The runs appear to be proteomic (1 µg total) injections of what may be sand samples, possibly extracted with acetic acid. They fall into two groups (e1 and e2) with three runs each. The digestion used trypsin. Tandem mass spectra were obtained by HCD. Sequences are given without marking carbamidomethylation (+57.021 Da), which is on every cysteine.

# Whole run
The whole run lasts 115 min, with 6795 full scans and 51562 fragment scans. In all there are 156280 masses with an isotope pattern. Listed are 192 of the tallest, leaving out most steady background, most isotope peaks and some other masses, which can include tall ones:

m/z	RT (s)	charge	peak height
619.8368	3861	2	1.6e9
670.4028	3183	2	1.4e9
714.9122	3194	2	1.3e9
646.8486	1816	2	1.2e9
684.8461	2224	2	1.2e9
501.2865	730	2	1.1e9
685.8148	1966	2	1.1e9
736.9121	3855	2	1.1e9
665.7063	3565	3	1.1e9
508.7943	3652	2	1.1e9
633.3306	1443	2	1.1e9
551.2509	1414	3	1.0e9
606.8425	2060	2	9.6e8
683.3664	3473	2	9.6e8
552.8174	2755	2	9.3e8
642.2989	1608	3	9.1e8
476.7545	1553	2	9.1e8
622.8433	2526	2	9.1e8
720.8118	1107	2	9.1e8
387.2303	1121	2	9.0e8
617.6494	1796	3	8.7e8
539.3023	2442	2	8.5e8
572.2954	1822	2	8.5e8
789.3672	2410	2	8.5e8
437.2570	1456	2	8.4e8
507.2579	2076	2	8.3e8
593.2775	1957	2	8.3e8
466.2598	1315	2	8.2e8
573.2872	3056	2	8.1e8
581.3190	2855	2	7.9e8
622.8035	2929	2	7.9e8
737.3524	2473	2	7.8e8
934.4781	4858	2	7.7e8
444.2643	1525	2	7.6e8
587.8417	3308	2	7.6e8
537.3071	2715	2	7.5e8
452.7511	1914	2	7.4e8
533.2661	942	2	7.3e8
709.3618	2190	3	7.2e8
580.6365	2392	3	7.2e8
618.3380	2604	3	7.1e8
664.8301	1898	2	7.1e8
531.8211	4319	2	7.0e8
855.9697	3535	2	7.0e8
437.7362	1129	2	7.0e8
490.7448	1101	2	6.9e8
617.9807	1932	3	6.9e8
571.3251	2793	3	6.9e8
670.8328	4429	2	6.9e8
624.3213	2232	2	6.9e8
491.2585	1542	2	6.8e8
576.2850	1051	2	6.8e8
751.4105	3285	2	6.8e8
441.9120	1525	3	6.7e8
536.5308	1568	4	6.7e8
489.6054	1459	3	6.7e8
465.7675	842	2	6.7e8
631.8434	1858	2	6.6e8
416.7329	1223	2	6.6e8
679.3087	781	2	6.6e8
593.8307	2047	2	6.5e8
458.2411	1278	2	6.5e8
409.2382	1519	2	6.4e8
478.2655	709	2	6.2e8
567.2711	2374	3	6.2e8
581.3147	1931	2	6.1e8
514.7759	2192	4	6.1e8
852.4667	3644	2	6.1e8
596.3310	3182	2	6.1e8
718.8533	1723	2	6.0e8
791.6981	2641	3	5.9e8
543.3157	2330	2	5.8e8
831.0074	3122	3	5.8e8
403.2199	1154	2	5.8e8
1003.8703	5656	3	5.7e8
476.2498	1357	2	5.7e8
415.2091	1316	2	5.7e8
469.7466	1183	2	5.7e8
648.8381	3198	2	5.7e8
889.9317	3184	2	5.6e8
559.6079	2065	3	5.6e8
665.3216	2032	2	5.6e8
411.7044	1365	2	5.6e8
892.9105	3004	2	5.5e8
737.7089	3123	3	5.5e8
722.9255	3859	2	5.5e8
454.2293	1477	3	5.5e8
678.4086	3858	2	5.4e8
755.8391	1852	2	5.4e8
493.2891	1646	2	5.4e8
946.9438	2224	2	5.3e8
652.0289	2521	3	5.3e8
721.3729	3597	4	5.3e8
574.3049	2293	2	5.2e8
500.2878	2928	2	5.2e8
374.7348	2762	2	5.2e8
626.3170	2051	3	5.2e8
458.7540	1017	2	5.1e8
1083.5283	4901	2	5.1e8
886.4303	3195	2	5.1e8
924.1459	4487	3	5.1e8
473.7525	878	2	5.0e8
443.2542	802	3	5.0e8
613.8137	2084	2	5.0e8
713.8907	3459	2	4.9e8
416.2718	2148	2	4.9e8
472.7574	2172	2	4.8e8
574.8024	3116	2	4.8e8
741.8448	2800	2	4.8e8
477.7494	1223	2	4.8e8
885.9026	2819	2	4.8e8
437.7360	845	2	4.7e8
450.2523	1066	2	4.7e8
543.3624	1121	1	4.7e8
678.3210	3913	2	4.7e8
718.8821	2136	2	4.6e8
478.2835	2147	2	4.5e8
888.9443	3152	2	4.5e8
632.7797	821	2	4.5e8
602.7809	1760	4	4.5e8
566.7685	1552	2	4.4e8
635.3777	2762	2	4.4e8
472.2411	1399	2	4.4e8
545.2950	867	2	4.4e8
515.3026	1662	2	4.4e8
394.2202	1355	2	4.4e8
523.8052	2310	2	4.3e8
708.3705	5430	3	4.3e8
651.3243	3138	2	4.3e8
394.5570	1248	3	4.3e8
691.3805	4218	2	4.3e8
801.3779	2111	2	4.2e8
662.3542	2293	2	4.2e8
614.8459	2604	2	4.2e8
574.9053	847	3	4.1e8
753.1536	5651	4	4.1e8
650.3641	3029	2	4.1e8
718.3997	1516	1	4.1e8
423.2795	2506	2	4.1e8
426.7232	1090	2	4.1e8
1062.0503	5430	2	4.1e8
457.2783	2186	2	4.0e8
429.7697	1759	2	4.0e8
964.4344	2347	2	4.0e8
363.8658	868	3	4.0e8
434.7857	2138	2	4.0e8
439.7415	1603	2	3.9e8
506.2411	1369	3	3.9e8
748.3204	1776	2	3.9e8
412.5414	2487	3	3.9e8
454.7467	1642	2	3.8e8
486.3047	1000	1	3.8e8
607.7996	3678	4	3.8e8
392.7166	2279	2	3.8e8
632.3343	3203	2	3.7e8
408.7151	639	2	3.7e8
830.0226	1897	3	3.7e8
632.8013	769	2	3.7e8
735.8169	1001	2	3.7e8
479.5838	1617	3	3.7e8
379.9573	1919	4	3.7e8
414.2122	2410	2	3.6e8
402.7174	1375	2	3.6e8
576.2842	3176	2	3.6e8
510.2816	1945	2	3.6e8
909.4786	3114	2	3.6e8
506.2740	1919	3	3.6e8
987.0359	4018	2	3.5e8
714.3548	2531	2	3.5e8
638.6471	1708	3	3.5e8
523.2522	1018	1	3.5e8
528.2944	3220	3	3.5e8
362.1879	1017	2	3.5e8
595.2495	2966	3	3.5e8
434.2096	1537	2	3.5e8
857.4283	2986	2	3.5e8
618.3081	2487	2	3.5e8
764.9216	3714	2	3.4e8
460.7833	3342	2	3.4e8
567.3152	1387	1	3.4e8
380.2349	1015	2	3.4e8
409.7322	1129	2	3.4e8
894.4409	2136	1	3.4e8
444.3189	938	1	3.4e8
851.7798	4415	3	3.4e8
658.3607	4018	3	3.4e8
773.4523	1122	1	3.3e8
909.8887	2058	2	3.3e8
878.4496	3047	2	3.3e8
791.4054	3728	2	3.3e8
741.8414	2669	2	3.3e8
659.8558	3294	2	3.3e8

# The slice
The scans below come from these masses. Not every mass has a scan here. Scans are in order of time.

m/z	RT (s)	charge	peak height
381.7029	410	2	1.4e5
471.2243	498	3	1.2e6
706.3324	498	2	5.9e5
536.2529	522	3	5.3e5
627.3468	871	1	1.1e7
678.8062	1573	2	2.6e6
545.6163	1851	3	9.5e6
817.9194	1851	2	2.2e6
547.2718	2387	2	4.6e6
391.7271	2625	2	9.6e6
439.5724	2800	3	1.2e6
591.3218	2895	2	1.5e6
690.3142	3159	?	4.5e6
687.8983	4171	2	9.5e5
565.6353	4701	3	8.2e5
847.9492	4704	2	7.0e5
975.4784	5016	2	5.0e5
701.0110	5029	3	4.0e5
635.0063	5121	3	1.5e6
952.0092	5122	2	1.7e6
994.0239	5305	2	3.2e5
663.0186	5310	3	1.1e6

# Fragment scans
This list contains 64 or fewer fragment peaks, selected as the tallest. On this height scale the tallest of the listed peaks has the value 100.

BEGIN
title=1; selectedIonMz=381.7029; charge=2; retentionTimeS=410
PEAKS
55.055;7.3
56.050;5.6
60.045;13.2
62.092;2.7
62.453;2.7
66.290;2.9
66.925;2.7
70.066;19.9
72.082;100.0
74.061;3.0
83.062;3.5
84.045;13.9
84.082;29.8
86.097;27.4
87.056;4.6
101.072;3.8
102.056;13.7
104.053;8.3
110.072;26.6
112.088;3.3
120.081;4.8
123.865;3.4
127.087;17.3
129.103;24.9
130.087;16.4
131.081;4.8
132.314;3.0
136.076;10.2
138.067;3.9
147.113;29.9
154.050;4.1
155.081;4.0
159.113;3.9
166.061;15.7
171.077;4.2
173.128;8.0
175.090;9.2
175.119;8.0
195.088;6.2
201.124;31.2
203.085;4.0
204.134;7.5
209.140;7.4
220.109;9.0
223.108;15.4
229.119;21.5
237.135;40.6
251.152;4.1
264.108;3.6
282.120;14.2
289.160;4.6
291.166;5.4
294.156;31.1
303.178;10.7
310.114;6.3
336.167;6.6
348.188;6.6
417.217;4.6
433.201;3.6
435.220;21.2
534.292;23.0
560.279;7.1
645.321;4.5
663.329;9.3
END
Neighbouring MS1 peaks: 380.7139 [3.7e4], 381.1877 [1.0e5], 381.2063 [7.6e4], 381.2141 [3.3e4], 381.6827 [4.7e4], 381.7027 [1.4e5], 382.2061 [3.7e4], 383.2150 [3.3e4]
Suggested sequence: VEVSGSGK, 99%
Labelled peaks: Imm-S (60.045); Imm-V (72.082); Imm-E-H2O (84.045); Imm-K-NH3 (84.082); Imm-E (102.056); y_1-H2O (129.103); y_1-NH3 (130.087); y_1 (147.113); a_2 (201.124); y_2 (204.134); b_2 (229.119); y_3 (291.166); y_4 (348.188); y_5 (435.220); y_6 (534.292); y_7-H2O (645.321); y_7 (663.329)

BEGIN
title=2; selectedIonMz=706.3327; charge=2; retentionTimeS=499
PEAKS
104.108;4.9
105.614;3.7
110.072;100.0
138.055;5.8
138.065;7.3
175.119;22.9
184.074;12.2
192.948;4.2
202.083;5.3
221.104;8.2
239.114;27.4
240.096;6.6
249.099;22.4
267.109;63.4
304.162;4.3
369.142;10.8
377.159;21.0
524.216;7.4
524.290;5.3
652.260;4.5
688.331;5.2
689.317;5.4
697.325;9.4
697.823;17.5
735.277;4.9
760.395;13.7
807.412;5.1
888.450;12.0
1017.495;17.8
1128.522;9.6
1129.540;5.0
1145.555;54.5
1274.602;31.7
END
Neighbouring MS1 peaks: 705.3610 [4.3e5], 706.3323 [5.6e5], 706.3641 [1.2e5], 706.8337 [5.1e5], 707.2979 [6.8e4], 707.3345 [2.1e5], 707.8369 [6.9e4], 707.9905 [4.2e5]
Suggested sequence: HEQEQSQQLER, 99%
Labelled peaks: Imm-H (110.072); y_1 (175.119); a_2 (239.114); b_2-H2O (249.099); b_2 (267.109); y_2 (304.162); b_3-H2O (377.159); b_4 (524.216); prec-H2O^2 (697.325); prec-NH3^2 (697.823); y_6 (760.395); y_7 (888.450); y_8 (1017.495); y_9-NH3 (1128.522); y_9 (1145.555); y_10 (1274.602)

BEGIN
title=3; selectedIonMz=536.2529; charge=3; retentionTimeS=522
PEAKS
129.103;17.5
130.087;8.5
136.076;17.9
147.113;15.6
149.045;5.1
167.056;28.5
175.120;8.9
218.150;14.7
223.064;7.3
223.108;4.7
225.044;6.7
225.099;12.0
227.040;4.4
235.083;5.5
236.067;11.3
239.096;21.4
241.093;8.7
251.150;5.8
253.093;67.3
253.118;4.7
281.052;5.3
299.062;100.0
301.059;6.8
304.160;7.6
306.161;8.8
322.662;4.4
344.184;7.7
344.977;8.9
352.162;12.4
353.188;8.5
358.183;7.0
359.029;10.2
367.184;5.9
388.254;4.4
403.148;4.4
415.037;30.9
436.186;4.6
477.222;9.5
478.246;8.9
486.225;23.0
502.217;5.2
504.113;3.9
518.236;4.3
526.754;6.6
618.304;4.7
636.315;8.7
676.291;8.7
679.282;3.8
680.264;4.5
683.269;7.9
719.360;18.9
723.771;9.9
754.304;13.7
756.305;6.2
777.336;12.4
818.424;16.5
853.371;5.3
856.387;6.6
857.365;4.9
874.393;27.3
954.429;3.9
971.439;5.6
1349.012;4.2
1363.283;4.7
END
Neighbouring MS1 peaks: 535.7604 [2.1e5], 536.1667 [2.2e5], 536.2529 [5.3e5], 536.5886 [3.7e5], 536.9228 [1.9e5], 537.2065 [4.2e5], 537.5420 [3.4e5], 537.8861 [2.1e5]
Suggested sequence: DHKPSAPPTNEEER, 99%
Labelled peaks: y_1 (175.120); a_2 (225.099); b_2-H2O (235.083); b_2 (253.093); y_2 (304.160); a_3 (353.188); b_7-H2O^2 (358.183); b_7^2 (367.184); y_8-H2O^2 (477.222); b_4 (478.246); y_8^2 (486.225); b_6-H2O (618.304); b_6 (636.315); y_5 (676.291); y_6 (777.336); y_7-H2O (856.387); y_7-NH3 (857.365); y_7 (874.393); y_8-NH3 (954.429); y_8 (971.439)
Likely interfering peptide: DHVSDEAVAK, 2+, precursor 535.76. Ions: y_1 (147.113); y_2 (218.150); b_3 (352.162); y_4 (388.254); b_6 (683.269); y_7 (719.360); b_7 (754.304); y_8 (818.424); b_8 (853.371)

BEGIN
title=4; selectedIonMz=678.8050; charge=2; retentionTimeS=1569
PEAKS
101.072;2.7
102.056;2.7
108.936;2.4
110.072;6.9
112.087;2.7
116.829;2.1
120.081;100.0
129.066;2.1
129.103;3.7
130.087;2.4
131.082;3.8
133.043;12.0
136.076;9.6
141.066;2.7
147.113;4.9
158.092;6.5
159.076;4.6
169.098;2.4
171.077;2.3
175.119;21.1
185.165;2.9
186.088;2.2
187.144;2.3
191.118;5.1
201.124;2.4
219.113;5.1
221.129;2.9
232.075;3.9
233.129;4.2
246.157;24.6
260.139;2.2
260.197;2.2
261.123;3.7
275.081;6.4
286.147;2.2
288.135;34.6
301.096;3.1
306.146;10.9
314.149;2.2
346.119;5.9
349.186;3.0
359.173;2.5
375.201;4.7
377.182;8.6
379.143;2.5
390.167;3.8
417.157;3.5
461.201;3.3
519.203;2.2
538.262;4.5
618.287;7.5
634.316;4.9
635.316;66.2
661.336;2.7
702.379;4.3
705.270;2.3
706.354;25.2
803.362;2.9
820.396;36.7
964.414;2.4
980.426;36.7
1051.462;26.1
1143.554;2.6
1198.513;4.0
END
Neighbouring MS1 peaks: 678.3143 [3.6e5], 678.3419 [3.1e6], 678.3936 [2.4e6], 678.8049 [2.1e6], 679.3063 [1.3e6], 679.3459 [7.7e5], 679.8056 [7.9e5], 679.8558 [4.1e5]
Suggested sequence: GTFACNAPYEAR, 99%
Labelled peaks: Imm-E (102.056); Imm-R-NH3 (112.087); Imm-F (120.081); a_2 (131.082); Imm-C(cam) (133.043); Imm-Y (136.076); b_2-H2O (141.066); y_1-NH3 (158.092); b_2 (159.076); internal AP (169.098); y_1 (175.119); internal NA (186.088); internal FA-CO (191.118); internal FA (219.113); internal AC (232.075); internal PY-CO (233.129); y_2 (246.157); internal PY (261.123); internal CN (275.081); b_3-H2O (288.135); b_3 (306.146); internal ACN (346.119); a_4 (349.186); b_4-H2O (359.173); y_3 (375.201); b_4 (377.182); internal FAC (379.143); internal PYE (390.167); internal ACNA (417.157); internal APYE (461.201); b_5-H2O (519.203); y_4 (538.262); y_5-NH3 (618.287); y_5 (635.316); b_7-NH3 (705.270); y_6 (706.354); y_7-NH3 (803.362); y_7 (820.396); y_8 (980.426); y_9 (1051.462)

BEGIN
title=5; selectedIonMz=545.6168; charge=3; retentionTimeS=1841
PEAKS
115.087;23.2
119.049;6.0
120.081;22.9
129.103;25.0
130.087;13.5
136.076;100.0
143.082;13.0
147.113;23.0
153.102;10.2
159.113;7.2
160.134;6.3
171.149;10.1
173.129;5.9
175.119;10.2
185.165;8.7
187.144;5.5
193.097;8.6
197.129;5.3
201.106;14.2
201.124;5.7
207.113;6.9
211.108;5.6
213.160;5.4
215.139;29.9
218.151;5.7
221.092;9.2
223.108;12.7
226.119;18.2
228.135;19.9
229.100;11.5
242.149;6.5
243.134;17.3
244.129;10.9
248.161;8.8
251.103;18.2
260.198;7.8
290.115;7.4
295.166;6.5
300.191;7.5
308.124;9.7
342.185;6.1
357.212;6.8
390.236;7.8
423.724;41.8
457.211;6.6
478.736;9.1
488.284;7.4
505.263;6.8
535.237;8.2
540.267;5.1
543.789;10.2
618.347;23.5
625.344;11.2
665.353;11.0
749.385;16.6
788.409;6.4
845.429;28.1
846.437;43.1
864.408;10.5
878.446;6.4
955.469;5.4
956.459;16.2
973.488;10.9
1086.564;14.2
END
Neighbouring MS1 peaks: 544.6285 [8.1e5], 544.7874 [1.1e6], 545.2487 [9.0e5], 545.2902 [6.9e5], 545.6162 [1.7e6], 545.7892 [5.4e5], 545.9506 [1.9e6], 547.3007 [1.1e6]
Suggested sequence: AAYGSVLQGYHNQVK, 99%
Labelled peaks: a_2 (115.087); y_1-H2O (129.103); y_1-NH3 (130.087); Imm-Y (136.076); b_2 (143.082); y_1 (147.113); internal GSV-H2O (226.119); internal GSV (244.129); internal YGS-H2O (290.115); internal SVL (300.191); internal YGS (308.124); y_3-NH3 (357.212); y_8-NH3^2 (478.736); y_4 (488.284); y_9^2 (543.789); y_5 (625.344); y_12^2 (665.353); y_6 (788.409); y_7 (845.429); y_8-NH3 (956.459); y_8 (973.488); y_9 (1086.564)

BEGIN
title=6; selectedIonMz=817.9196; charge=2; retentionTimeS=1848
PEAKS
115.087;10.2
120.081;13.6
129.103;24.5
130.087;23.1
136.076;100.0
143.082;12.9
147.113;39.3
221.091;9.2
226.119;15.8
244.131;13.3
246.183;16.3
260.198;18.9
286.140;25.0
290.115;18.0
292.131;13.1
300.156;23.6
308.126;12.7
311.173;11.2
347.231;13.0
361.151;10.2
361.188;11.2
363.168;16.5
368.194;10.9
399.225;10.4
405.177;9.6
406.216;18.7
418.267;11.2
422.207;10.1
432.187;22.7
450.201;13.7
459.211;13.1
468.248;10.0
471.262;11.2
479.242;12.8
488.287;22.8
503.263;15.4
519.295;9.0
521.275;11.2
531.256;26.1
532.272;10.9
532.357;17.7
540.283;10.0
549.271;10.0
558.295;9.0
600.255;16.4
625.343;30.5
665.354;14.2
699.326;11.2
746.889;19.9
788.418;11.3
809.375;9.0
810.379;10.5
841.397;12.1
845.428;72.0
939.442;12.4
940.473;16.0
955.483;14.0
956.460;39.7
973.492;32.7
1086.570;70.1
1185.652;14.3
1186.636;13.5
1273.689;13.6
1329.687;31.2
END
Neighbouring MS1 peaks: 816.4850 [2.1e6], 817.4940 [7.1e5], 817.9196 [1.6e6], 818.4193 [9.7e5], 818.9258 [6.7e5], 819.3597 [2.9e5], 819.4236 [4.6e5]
Same neutral mass as scan 5, in a different charge state and at about the same time. Shared peaks include that scan's y_1, y_4, y_5, y_6, y_7, y_8, y_9 and y_12^2.
Suggested sequence: AAYGSVLQGYHNQVK, 99%
Labelled peaks: a_2 (115.087); y_1-H2O (129.103); y_1-NH3 (130.087); Imm-Y (136.076); b_2 (143.082); y_1 (147.113); internal GSV-H2O (226.119); internal GSV (244.131); y_2 (246.183); internal YGS-H2O (290.115); internal AYG (292.131); internal YGS (308.126); b_4 (363.168); a_5 (422.207); b_5-H2O (432.187); b_5 (450.201); y_4-NH3 (471.262); internal HNQV (479.242); y_4 (488.287); a_6 (521.275); b_6-H2O (531.256); b_6 (549.271); y_5 (625.343); y_12^2 (665.354); y_13^2 (746.889); y_6 (788.418); y_7 (845.428); y_8-NH3 (956.460); y_8 (973.492); y_9 (1086.570); y_10 (1185.652); y_12 (1329.687)

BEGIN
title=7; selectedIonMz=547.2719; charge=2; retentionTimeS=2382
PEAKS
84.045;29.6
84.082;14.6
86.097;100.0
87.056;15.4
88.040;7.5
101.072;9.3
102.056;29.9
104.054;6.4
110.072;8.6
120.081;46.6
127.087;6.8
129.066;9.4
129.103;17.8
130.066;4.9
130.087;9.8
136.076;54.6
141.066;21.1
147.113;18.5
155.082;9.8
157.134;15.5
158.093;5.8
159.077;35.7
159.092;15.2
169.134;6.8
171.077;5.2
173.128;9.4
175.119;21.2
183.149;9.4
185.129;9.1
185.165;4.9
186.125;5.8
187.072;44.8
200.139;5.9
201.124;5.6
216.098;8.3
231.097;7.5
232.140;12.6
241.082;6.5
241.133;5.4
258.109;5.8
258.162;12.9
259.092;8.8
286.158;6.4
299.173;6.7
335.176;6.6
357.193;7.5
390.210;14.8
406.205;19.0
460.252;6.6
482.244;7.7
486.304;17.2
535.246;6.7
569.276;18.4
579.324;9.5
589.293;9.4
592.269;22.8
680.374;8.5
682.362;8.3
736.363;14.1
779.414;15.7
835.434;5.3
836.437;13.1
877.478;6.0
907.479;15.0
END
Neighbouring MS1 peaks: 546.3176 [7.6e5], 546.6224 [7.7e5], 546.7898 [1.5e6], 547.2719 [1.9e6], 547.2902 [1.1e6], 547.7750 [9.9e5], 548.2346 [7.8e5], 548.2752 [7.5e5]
Suggested sequence: GEAGPISFGMK, 99%
Labelled peaks: Imm-E-H2O (84.045); Imm-K-NH3 (84.082); Imm-L/I (86.097); Imm-E (102.056); Imm-M (104.054); Imm-F (120.081); y_1-H2O (129.103); y_1-NH3 (130.087); y_1 (147.113); a_2 (159.077); b_2 (187.072); b_3 (258.109); y_3 (335.176); y_7^2 (390.210); y_4 (482.244); y_5 (569.276); y_6 (682.362); y_7 (779.414); y_8 (836.437); y_9 (907.479)

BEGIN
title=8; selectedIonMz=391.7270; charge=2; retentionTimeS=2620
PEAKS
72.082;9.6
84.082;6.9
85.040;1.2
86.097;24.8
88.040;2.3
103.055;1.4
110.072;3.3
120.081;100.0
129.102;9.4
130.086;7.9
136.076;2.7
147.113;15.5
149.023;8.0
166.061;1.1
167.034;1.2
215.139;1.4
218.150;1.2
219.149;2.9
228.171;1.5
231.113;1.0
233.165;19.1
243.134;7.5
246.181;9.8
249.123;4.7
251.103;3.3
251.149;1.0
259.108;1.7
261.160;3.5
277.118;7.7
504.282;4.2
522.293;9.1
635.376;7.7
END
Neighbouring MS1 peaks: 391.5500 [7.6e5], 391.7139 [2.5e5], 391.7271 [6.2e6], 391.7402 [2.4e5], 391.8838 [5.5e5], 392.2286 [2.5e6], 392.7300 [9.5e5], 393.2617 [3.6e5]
Suggested sequence: unassigned

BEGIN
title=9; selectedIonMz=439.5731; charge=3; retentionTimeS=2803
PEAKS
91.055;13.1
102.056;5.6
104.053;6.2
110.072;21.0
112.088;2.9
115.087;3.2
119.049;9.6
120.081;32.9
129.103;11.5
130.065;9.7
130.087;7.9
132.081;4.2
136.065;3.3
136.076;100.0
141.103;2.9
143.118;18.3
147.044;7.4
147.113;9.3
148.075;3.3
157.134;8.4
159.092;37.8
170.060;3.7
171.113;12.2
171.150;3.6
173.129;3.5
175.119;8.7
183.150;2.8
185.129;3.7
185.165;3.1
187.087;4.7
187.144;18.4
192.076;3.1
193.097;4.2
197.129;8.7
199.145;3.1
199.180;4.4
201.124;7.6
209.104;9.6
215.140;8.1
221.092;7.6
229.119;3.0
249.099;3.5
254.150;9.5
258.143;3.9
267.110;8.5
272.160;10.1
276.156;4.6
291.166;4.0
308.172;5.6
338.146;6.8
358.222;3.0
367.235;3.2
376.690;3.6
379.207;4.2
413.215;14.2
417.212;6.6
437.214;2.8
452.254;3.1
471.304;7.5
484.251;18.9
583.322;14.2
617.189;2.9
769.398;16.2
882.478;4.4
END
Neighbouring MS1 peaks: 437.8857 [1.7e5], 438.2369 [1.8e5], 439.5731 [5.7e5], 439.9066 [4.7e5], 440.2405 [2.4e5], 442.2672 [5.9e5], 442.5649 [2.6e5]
Suggested sequence: YGLTLWVAHEK, 99%
Labelled peaks: Imm-E (102.056); Imm-H (110.072); y_1-H2O (129.103); y_1-NH3 (130.087); Imm-Y (136.076); internal GL-CO (143.118); y_1 (147.113); Imm-W (159.092); internal GL (171.113); internal LT-CO (187.144); a_2 (193.097); internal LT-H2O (197.129); internal AH (209.104); internal LT (215.140); b_2 (221.092); internal HE-H2O (249.099); internal GLT-H2O (254.150); y_2-H2O (258.143); internal HE (267.110); internal GLT (272.160); y_2 (276.156); internal VAH (308.172); internal AHE (338.146); y_6-NH3^2 (376.690); y_3 (413.215); b_4-H2O (417.212); internal VAHE (437.214); y_4 (484.251); y_5 (583.322); y_6 (769.398); y_7 (882.478)

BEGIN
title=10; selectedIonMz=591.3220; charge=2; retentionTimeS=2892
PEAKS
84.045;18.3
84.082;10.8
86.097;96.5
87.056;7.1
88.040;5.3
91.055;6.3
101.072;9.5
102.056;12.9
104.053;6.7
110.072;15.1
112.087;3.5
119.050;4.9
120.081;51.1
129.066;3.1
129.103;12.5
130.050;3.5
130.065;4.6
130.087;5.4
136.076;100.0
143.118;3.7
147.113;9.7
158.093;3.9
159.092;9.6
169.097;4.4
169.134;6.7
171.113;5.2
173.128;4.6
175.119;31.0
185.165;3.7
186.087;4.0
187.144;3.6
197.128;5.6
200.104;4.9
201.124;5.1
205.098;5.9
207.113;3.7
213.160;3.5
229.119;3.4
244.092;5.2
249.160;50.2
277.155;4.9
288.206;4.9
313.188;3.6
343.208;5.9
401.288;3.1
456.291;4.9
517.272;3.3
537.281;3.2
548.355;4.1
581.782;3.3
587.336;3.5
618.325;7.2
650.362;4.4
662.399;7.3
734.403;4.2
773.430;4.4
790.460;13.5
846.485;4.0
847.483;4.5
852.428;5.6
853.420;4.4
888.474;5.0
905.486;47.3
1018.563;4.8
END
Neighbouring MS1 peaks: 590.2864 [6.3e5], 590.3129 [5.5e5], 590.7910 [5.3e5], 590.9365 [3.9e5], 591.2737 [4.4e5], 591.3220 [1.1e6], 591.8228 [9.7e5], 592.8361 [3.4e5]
Suggested sequence: YIDQNFILR, 99%
Labelled peaks: Imm-Q-NH3 (84.045); Imm-L/I (86.097); Imm-N (87.056); Imm-D (88.040); Imm-Q (101.072); Imm-R-NH3 (112.087); Imm-F (120.081); Imm-Y (136.076); y_1-NH3 (158.093); y_1 (175.119); internal ID-CO (201.124); internal ID (229.119); internal DQ (244.092); a_2 (249.160); b_2 (277.155); y_2 (288.206); y_3 (401.288); y_4 (548.355); y_5 (662.399); y_6-NH3 (773.430); y_6 (790.460); y_7 (905.486); y_8 (1018.563)

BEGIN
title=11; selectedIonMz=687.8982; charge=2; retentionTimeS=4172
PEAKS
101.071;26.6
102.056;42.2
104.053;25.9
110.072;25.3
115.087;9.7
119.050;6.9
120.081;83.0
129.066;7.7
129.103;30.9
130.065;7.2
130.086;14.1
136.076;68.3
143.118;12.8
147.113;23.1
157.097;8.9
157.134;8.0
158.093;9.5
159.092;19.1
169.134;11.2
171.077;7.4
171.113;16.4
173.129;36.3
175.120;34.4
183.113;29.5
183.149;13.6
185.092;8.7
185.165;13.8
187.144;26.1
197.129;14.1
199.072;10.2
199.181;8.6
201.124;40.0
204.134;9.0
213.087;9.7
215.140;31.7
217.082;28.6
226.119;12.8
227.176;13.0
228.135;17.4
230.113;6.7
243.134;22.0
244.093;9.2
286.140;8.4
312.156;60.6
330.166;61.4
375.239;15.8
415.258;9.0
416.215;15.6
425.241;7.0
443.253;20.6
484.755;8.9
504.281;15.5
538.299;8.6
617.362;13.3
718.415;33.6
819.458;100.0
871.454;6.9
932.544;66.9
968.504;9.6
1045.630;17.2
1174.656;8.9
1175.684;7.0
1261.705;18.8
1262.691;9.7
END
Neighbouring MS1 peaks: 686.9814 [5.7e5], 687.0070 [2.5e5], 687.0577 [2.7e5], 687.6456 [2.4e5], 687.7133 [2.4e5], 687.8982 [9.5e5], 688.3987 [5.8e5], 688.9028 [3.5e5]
Suggested sequence: ISELLTTIESLR, 99%
Labelled peaks: Imm-E (102.056); y_1-NH3 (158.093); a_2 (173.129); y_1 (175.120); b_2-H2O (183.113); internal LT-CO (187.144); internal LT-H2O (197.129); internal SE-H2O (199.072); internal LL-CO (199.181); b_2 (201.124); internal LT (215.140); internal SE (217.082); internal LL (227.176); internal EL (243.134); b_3-H2O (312.156); b_3 (330.166); y_3 (375.239); a_4 (415.258); b_4-H2O (425.241); b_4 (443.253); y_4 (504.281); y_5 (617.362); y_6 (718.415); y_7 (819.458); y_8 (932.544); y_9 (1045.630); y_10 (1174.656); y_11 (1261.705)

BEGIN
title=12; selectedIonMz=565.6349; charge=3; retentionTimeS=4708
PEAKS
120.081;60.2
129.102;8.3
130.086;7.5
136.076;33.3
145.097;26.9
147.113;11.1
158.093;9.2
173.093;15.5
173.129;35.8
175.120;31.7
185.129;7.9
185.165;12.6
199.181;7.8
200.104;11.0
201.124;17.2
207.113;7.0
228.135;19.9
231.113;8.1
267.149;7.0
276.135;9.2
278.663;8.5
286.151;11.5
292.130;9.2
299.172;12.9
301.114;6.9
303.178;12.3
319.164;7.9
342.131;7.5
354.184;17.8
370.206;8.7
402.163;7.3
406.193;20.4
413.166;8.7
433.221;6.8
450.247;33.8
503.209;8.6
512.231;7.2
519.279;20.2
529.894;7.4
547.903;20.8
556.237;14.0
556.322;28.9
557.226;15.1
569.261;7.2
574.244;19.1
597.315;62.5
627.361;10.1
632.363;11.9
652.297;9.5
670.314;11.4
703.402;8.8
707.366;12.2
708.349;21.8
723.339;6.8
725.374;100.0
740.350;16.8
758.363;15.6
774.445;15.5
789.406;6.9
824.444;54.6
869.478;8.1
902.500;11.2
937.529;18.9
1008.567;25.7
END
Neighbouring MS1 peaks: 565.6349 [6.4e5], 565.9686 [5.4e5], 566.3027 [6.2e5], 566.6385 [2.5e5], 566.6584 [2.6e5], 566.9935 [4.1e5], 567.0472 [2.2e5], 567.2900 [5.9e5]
Suggested sequence: TATDNALALVQFFQR, 99%
Labelled peaks: Imm-F (120.081); a_2 (145.097); y_1-NH3 (158.093); b_2 (173.093); y_1 (175.120); internal AL (185.129); internal VQ (228.135); internal QF (276.135); y_2-NH3 (286.151); internal NAL (299.172); internal DNA (301.114); y_2 (303.178); internal NALA (370.206); internal ATDN (402.163); y_3-NH3 (433.221); y_3 (450.247); b_5 (503.209); b_6-H2O (556.237); b_6-NH3 (557.226); b_6 (574.244); y_4 (597.315); b_7-NH3 (670.314); y_5-NH3 (708.349); y_5 (725.374); b_8-H2O (740.350); b_8 (758.363); y_6 (824.444); y_7 (937.529); y_8 (1008.567)

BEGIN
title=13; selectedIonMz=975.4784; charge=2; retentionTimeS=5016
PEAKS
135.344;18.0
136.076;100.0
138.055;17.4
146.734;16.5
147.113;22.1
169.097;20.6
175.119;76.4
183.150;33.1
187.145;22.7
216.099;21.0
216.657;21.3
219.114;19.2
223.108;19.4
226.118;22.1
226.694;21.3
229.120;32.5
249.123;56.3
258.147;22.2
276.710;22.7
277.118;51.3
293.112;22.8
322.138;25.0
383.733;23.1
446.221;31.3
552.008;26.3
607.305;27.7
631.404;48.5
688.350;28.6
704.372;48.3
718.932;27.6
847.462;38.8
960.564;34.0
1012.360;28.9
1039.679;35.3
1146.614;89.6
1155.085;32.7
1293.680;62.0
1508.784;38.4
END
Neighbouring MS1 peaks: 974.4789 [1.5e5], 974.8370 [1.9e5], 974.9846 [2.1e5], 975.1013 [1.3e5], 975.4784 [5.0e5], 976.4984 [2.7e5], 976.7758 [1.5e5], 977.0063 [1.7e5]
Suggested sequence: EFYSQFGEITDIIVMR selected as M+2, 85%
Labelled peaks: Imm-Y (136.076); y_1 (175.119); internal SQ (216.099); internal DI (229.120); a_2 (249.123); b_2 (277.118); y_5 (631.404); y_7 (847.462); y_8 (960.564); y_10 (1146.614); y_11 (1293.680); y_13 (1508.784)

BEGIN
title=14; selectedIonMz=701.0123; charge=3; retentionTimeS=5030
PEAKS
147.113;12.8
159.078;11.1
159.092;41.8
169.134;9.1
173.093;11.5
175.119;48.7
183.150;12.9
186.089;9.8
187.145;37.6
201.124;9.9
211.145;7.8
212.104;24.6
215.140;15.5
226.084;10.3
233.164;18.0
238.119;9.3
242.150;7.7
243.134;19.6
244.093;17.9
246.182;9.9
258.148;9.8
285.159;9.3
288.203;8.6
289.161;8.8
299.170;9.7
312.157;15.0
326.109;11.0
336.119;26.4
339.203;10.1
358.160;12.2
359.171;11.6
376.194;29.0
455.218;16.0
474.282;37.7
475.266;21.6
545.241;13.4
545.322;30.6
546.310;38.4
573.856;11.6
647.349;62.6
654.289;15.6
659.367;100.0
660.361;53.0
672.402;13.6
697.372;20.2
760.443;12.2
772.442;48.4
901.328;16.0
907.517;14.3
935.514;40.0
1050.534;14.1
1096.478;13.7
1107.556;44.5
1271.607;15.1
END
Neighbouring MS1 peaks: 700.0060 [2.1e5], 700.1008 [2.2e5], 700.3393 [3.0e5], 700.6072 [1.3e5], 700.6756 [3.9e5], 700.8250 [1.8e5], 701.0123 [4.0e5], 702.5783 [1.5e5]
Suggested sequence: TLQDELEYGDYLNAWLR selected as M+2, 99%
Labelled peaks: Imm-W (159.092); y_1 (175.119); internal NA (186.089); a_2 (187.145); b_2 (215.140); internal LQ (242.150); internal EL (243.134); internal QD (244.093); y_2 (288.203); internal LNA (299.170); internal YGD (336.119); internal DEL (358.160); y_3 (474.282); y_4 (545.322); y_5 (659.367); y_6 (772.442); y_7 (935.514); y_8 (1050.534); y_9 (1107.556)

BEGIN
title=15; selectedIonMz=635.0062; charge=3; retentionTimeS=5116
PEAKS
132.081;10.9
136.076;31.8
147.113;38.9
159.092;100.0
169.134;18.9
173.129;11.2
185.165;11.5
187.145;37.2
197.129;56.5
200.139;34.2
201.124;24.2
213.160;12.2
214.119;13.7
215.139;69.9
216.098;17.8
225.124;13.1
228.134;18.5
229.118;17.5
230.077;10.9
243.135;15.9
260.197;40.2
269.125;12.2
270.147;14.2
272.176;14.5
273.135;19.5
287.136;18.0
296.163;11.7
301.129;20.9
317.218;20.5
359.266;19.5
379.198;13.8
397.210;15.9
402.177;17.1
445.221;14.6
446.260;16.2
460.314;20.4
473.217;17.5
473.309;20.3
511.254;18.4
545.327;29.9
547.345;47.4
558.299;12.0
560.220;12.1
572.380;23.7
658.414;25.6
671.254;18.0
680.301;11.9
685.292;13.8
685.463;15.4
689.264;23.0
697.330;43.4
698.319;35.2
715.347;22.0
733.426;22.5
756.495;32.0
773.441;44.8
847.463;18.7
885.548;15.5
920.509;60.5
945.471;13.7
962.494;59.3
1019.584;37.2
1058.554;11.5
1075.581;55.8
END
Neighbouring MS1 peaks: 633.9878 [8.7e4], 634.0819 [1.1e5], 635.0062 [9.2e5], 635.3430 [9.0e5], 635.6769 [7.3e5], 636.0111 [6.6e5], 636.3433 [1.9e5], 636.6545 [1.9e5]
Suggested sequence: EIATNWIIDNWSTVLK, 99%
Labelled peaks: y_1 (147.113); Imm-W (159.092); internal TV-CO (173.129); internal VL-CO (185.165); internal TV (201.124); internal VL (213.160); a_2 (215.139); internal TN (216.098); b_2-H2O (225.124); internal ID (229.118); internal DN (230.077); b_2 (243.135); y_2 (260.197); internal ATN-H2O (269.125); internal NW-CO (273.135); internal ATN (287.136); b_3-H2O (296.163); internal NW (301.129); y_3 (359.266); b_4-H2O (397.210); internal TNW (402.177); y_4 (460.314); internal ATNW (473.217); b_5-H2O (511.254); y_5 (547.345); b_6-H2O (697.330); b_6-NH3 (698.319); b_6 (715.347); y_6 (733.426); y_7 (847.463); y_8-NH3 (945.471); y_8 (962.494); y_9-NH3 (1058.554); y_9 (1075.581)
Likely interfering peptide: TLDDDEPVVFDIVEGLK, 3+, precursor 635.32. Ions: y_3 (317.218); y_4 (446.260); y_5 (545.327); b_5 (560.220); y_6 (658.414); b_6 (689.264); y_7 (773.441); y_8 (920.509); y_9 (1019.584)

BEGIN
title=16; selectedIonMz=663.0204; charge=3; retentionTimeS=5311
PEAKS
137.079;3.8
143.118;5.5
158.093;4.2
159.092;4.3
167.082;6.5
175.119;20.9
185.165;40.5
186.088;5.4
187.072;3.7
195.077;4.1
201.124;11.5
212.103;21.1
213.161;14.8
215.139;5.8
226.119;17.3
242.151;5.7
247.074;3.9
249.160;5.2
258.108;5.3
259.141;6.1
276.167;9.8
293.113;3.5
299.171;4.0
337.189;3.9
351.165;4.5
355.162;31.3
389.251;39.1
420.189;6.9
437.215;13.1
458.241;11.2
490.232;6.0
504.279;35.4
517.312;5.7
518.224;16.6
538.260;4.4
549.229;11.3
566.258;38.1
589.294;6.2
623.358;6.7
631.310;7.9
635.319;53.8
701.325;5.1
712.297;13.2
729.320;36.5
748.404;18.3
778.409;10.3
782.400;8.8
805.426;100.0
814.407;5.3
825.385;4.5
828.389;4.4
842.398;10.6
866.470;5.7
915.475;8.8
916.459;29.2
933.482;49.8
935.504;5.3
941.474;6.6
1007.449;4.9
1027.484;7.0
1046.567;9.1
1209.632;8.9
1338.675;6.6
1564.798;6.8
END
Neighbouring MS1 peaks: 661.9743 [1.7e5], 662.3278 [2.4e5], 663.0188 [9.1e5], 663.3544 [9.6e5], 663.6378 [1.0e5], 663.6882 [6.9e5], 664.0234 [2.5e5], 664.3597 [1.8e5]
Suggested sequence: VIPNPQEYIQGLMDLTR, 99%
Labelled peaks: y_1-NH3 (158.093); y_1 (175.119); a_2 (185.165); internal QG (186.088); internal PN (212.103); b_2 (213.161); internal LT (215.139); internal PQ (226.119); internal IQ (242.151); internal MD (247.074); internal QE (258.108); y_2-NH3 (259.141); y_2 (276.167); internal EY (293.113); internal IQG (299.171); internal PQE (355.162); y_3 (389.251); internal PNPQ (437.215); y_8-H2O^2 (458.241); y_4 (504.279); internal PQEY (518.224); internal PNPQE (566.258); internal PQEYI (631.310); y_5 (635.319); internal PNPQEY (729.320); y_6 (748.404); b_7 (778.409); y_13^2 (782.400); y_7 (805.426); y_8-H2O (915.475); y_8-NH3 (916.459); y_8 (933.482); b_8 (941.474); y_9 (1046.567); y_10 (1209.632); y_11 (1338.675)

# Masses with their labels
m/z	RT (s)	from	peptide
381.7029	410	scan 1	VEVSGSGK
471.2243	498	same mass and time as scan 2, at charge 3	HEQEQSQQLER
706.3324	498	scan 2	HEQEQSQQLER
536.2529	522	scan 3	DHKPSAPPTNEEER
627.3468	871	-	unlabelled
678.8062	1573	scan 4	GTFACNAPYEAR
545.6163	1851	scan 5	AAYGSVLQGYHNQVK
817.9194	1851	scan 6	AAYGSVLQGYHNQVK
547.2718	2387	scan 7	GEAGPISFGMK
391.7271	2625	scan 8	unlabelled
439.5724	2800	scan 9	YGLTLWVAHEK
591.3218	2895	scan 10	YIDQNFILR
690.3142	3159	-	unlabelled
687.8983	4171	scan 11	ISELLTTIESLR
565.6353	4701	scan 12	TATDNALALVQFFQR
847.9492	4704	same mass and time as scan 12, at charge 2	TATDNALALVQFFQR
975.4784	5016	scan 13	EFYSQFGEITDIIVMR selected as M+2
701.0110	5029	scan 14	TLQDELEYGDYLNAWLR selected as M+2
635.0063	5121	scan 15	EIATNWIIDNWSTVLK
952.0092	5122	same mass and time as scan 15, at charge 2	EIATNWIIDNWSTVLK
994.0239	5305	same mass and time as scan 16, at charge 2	VIPNPQEYIQGLMDLTR
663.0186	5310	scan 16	VIPNPQEYIQGLMDLTR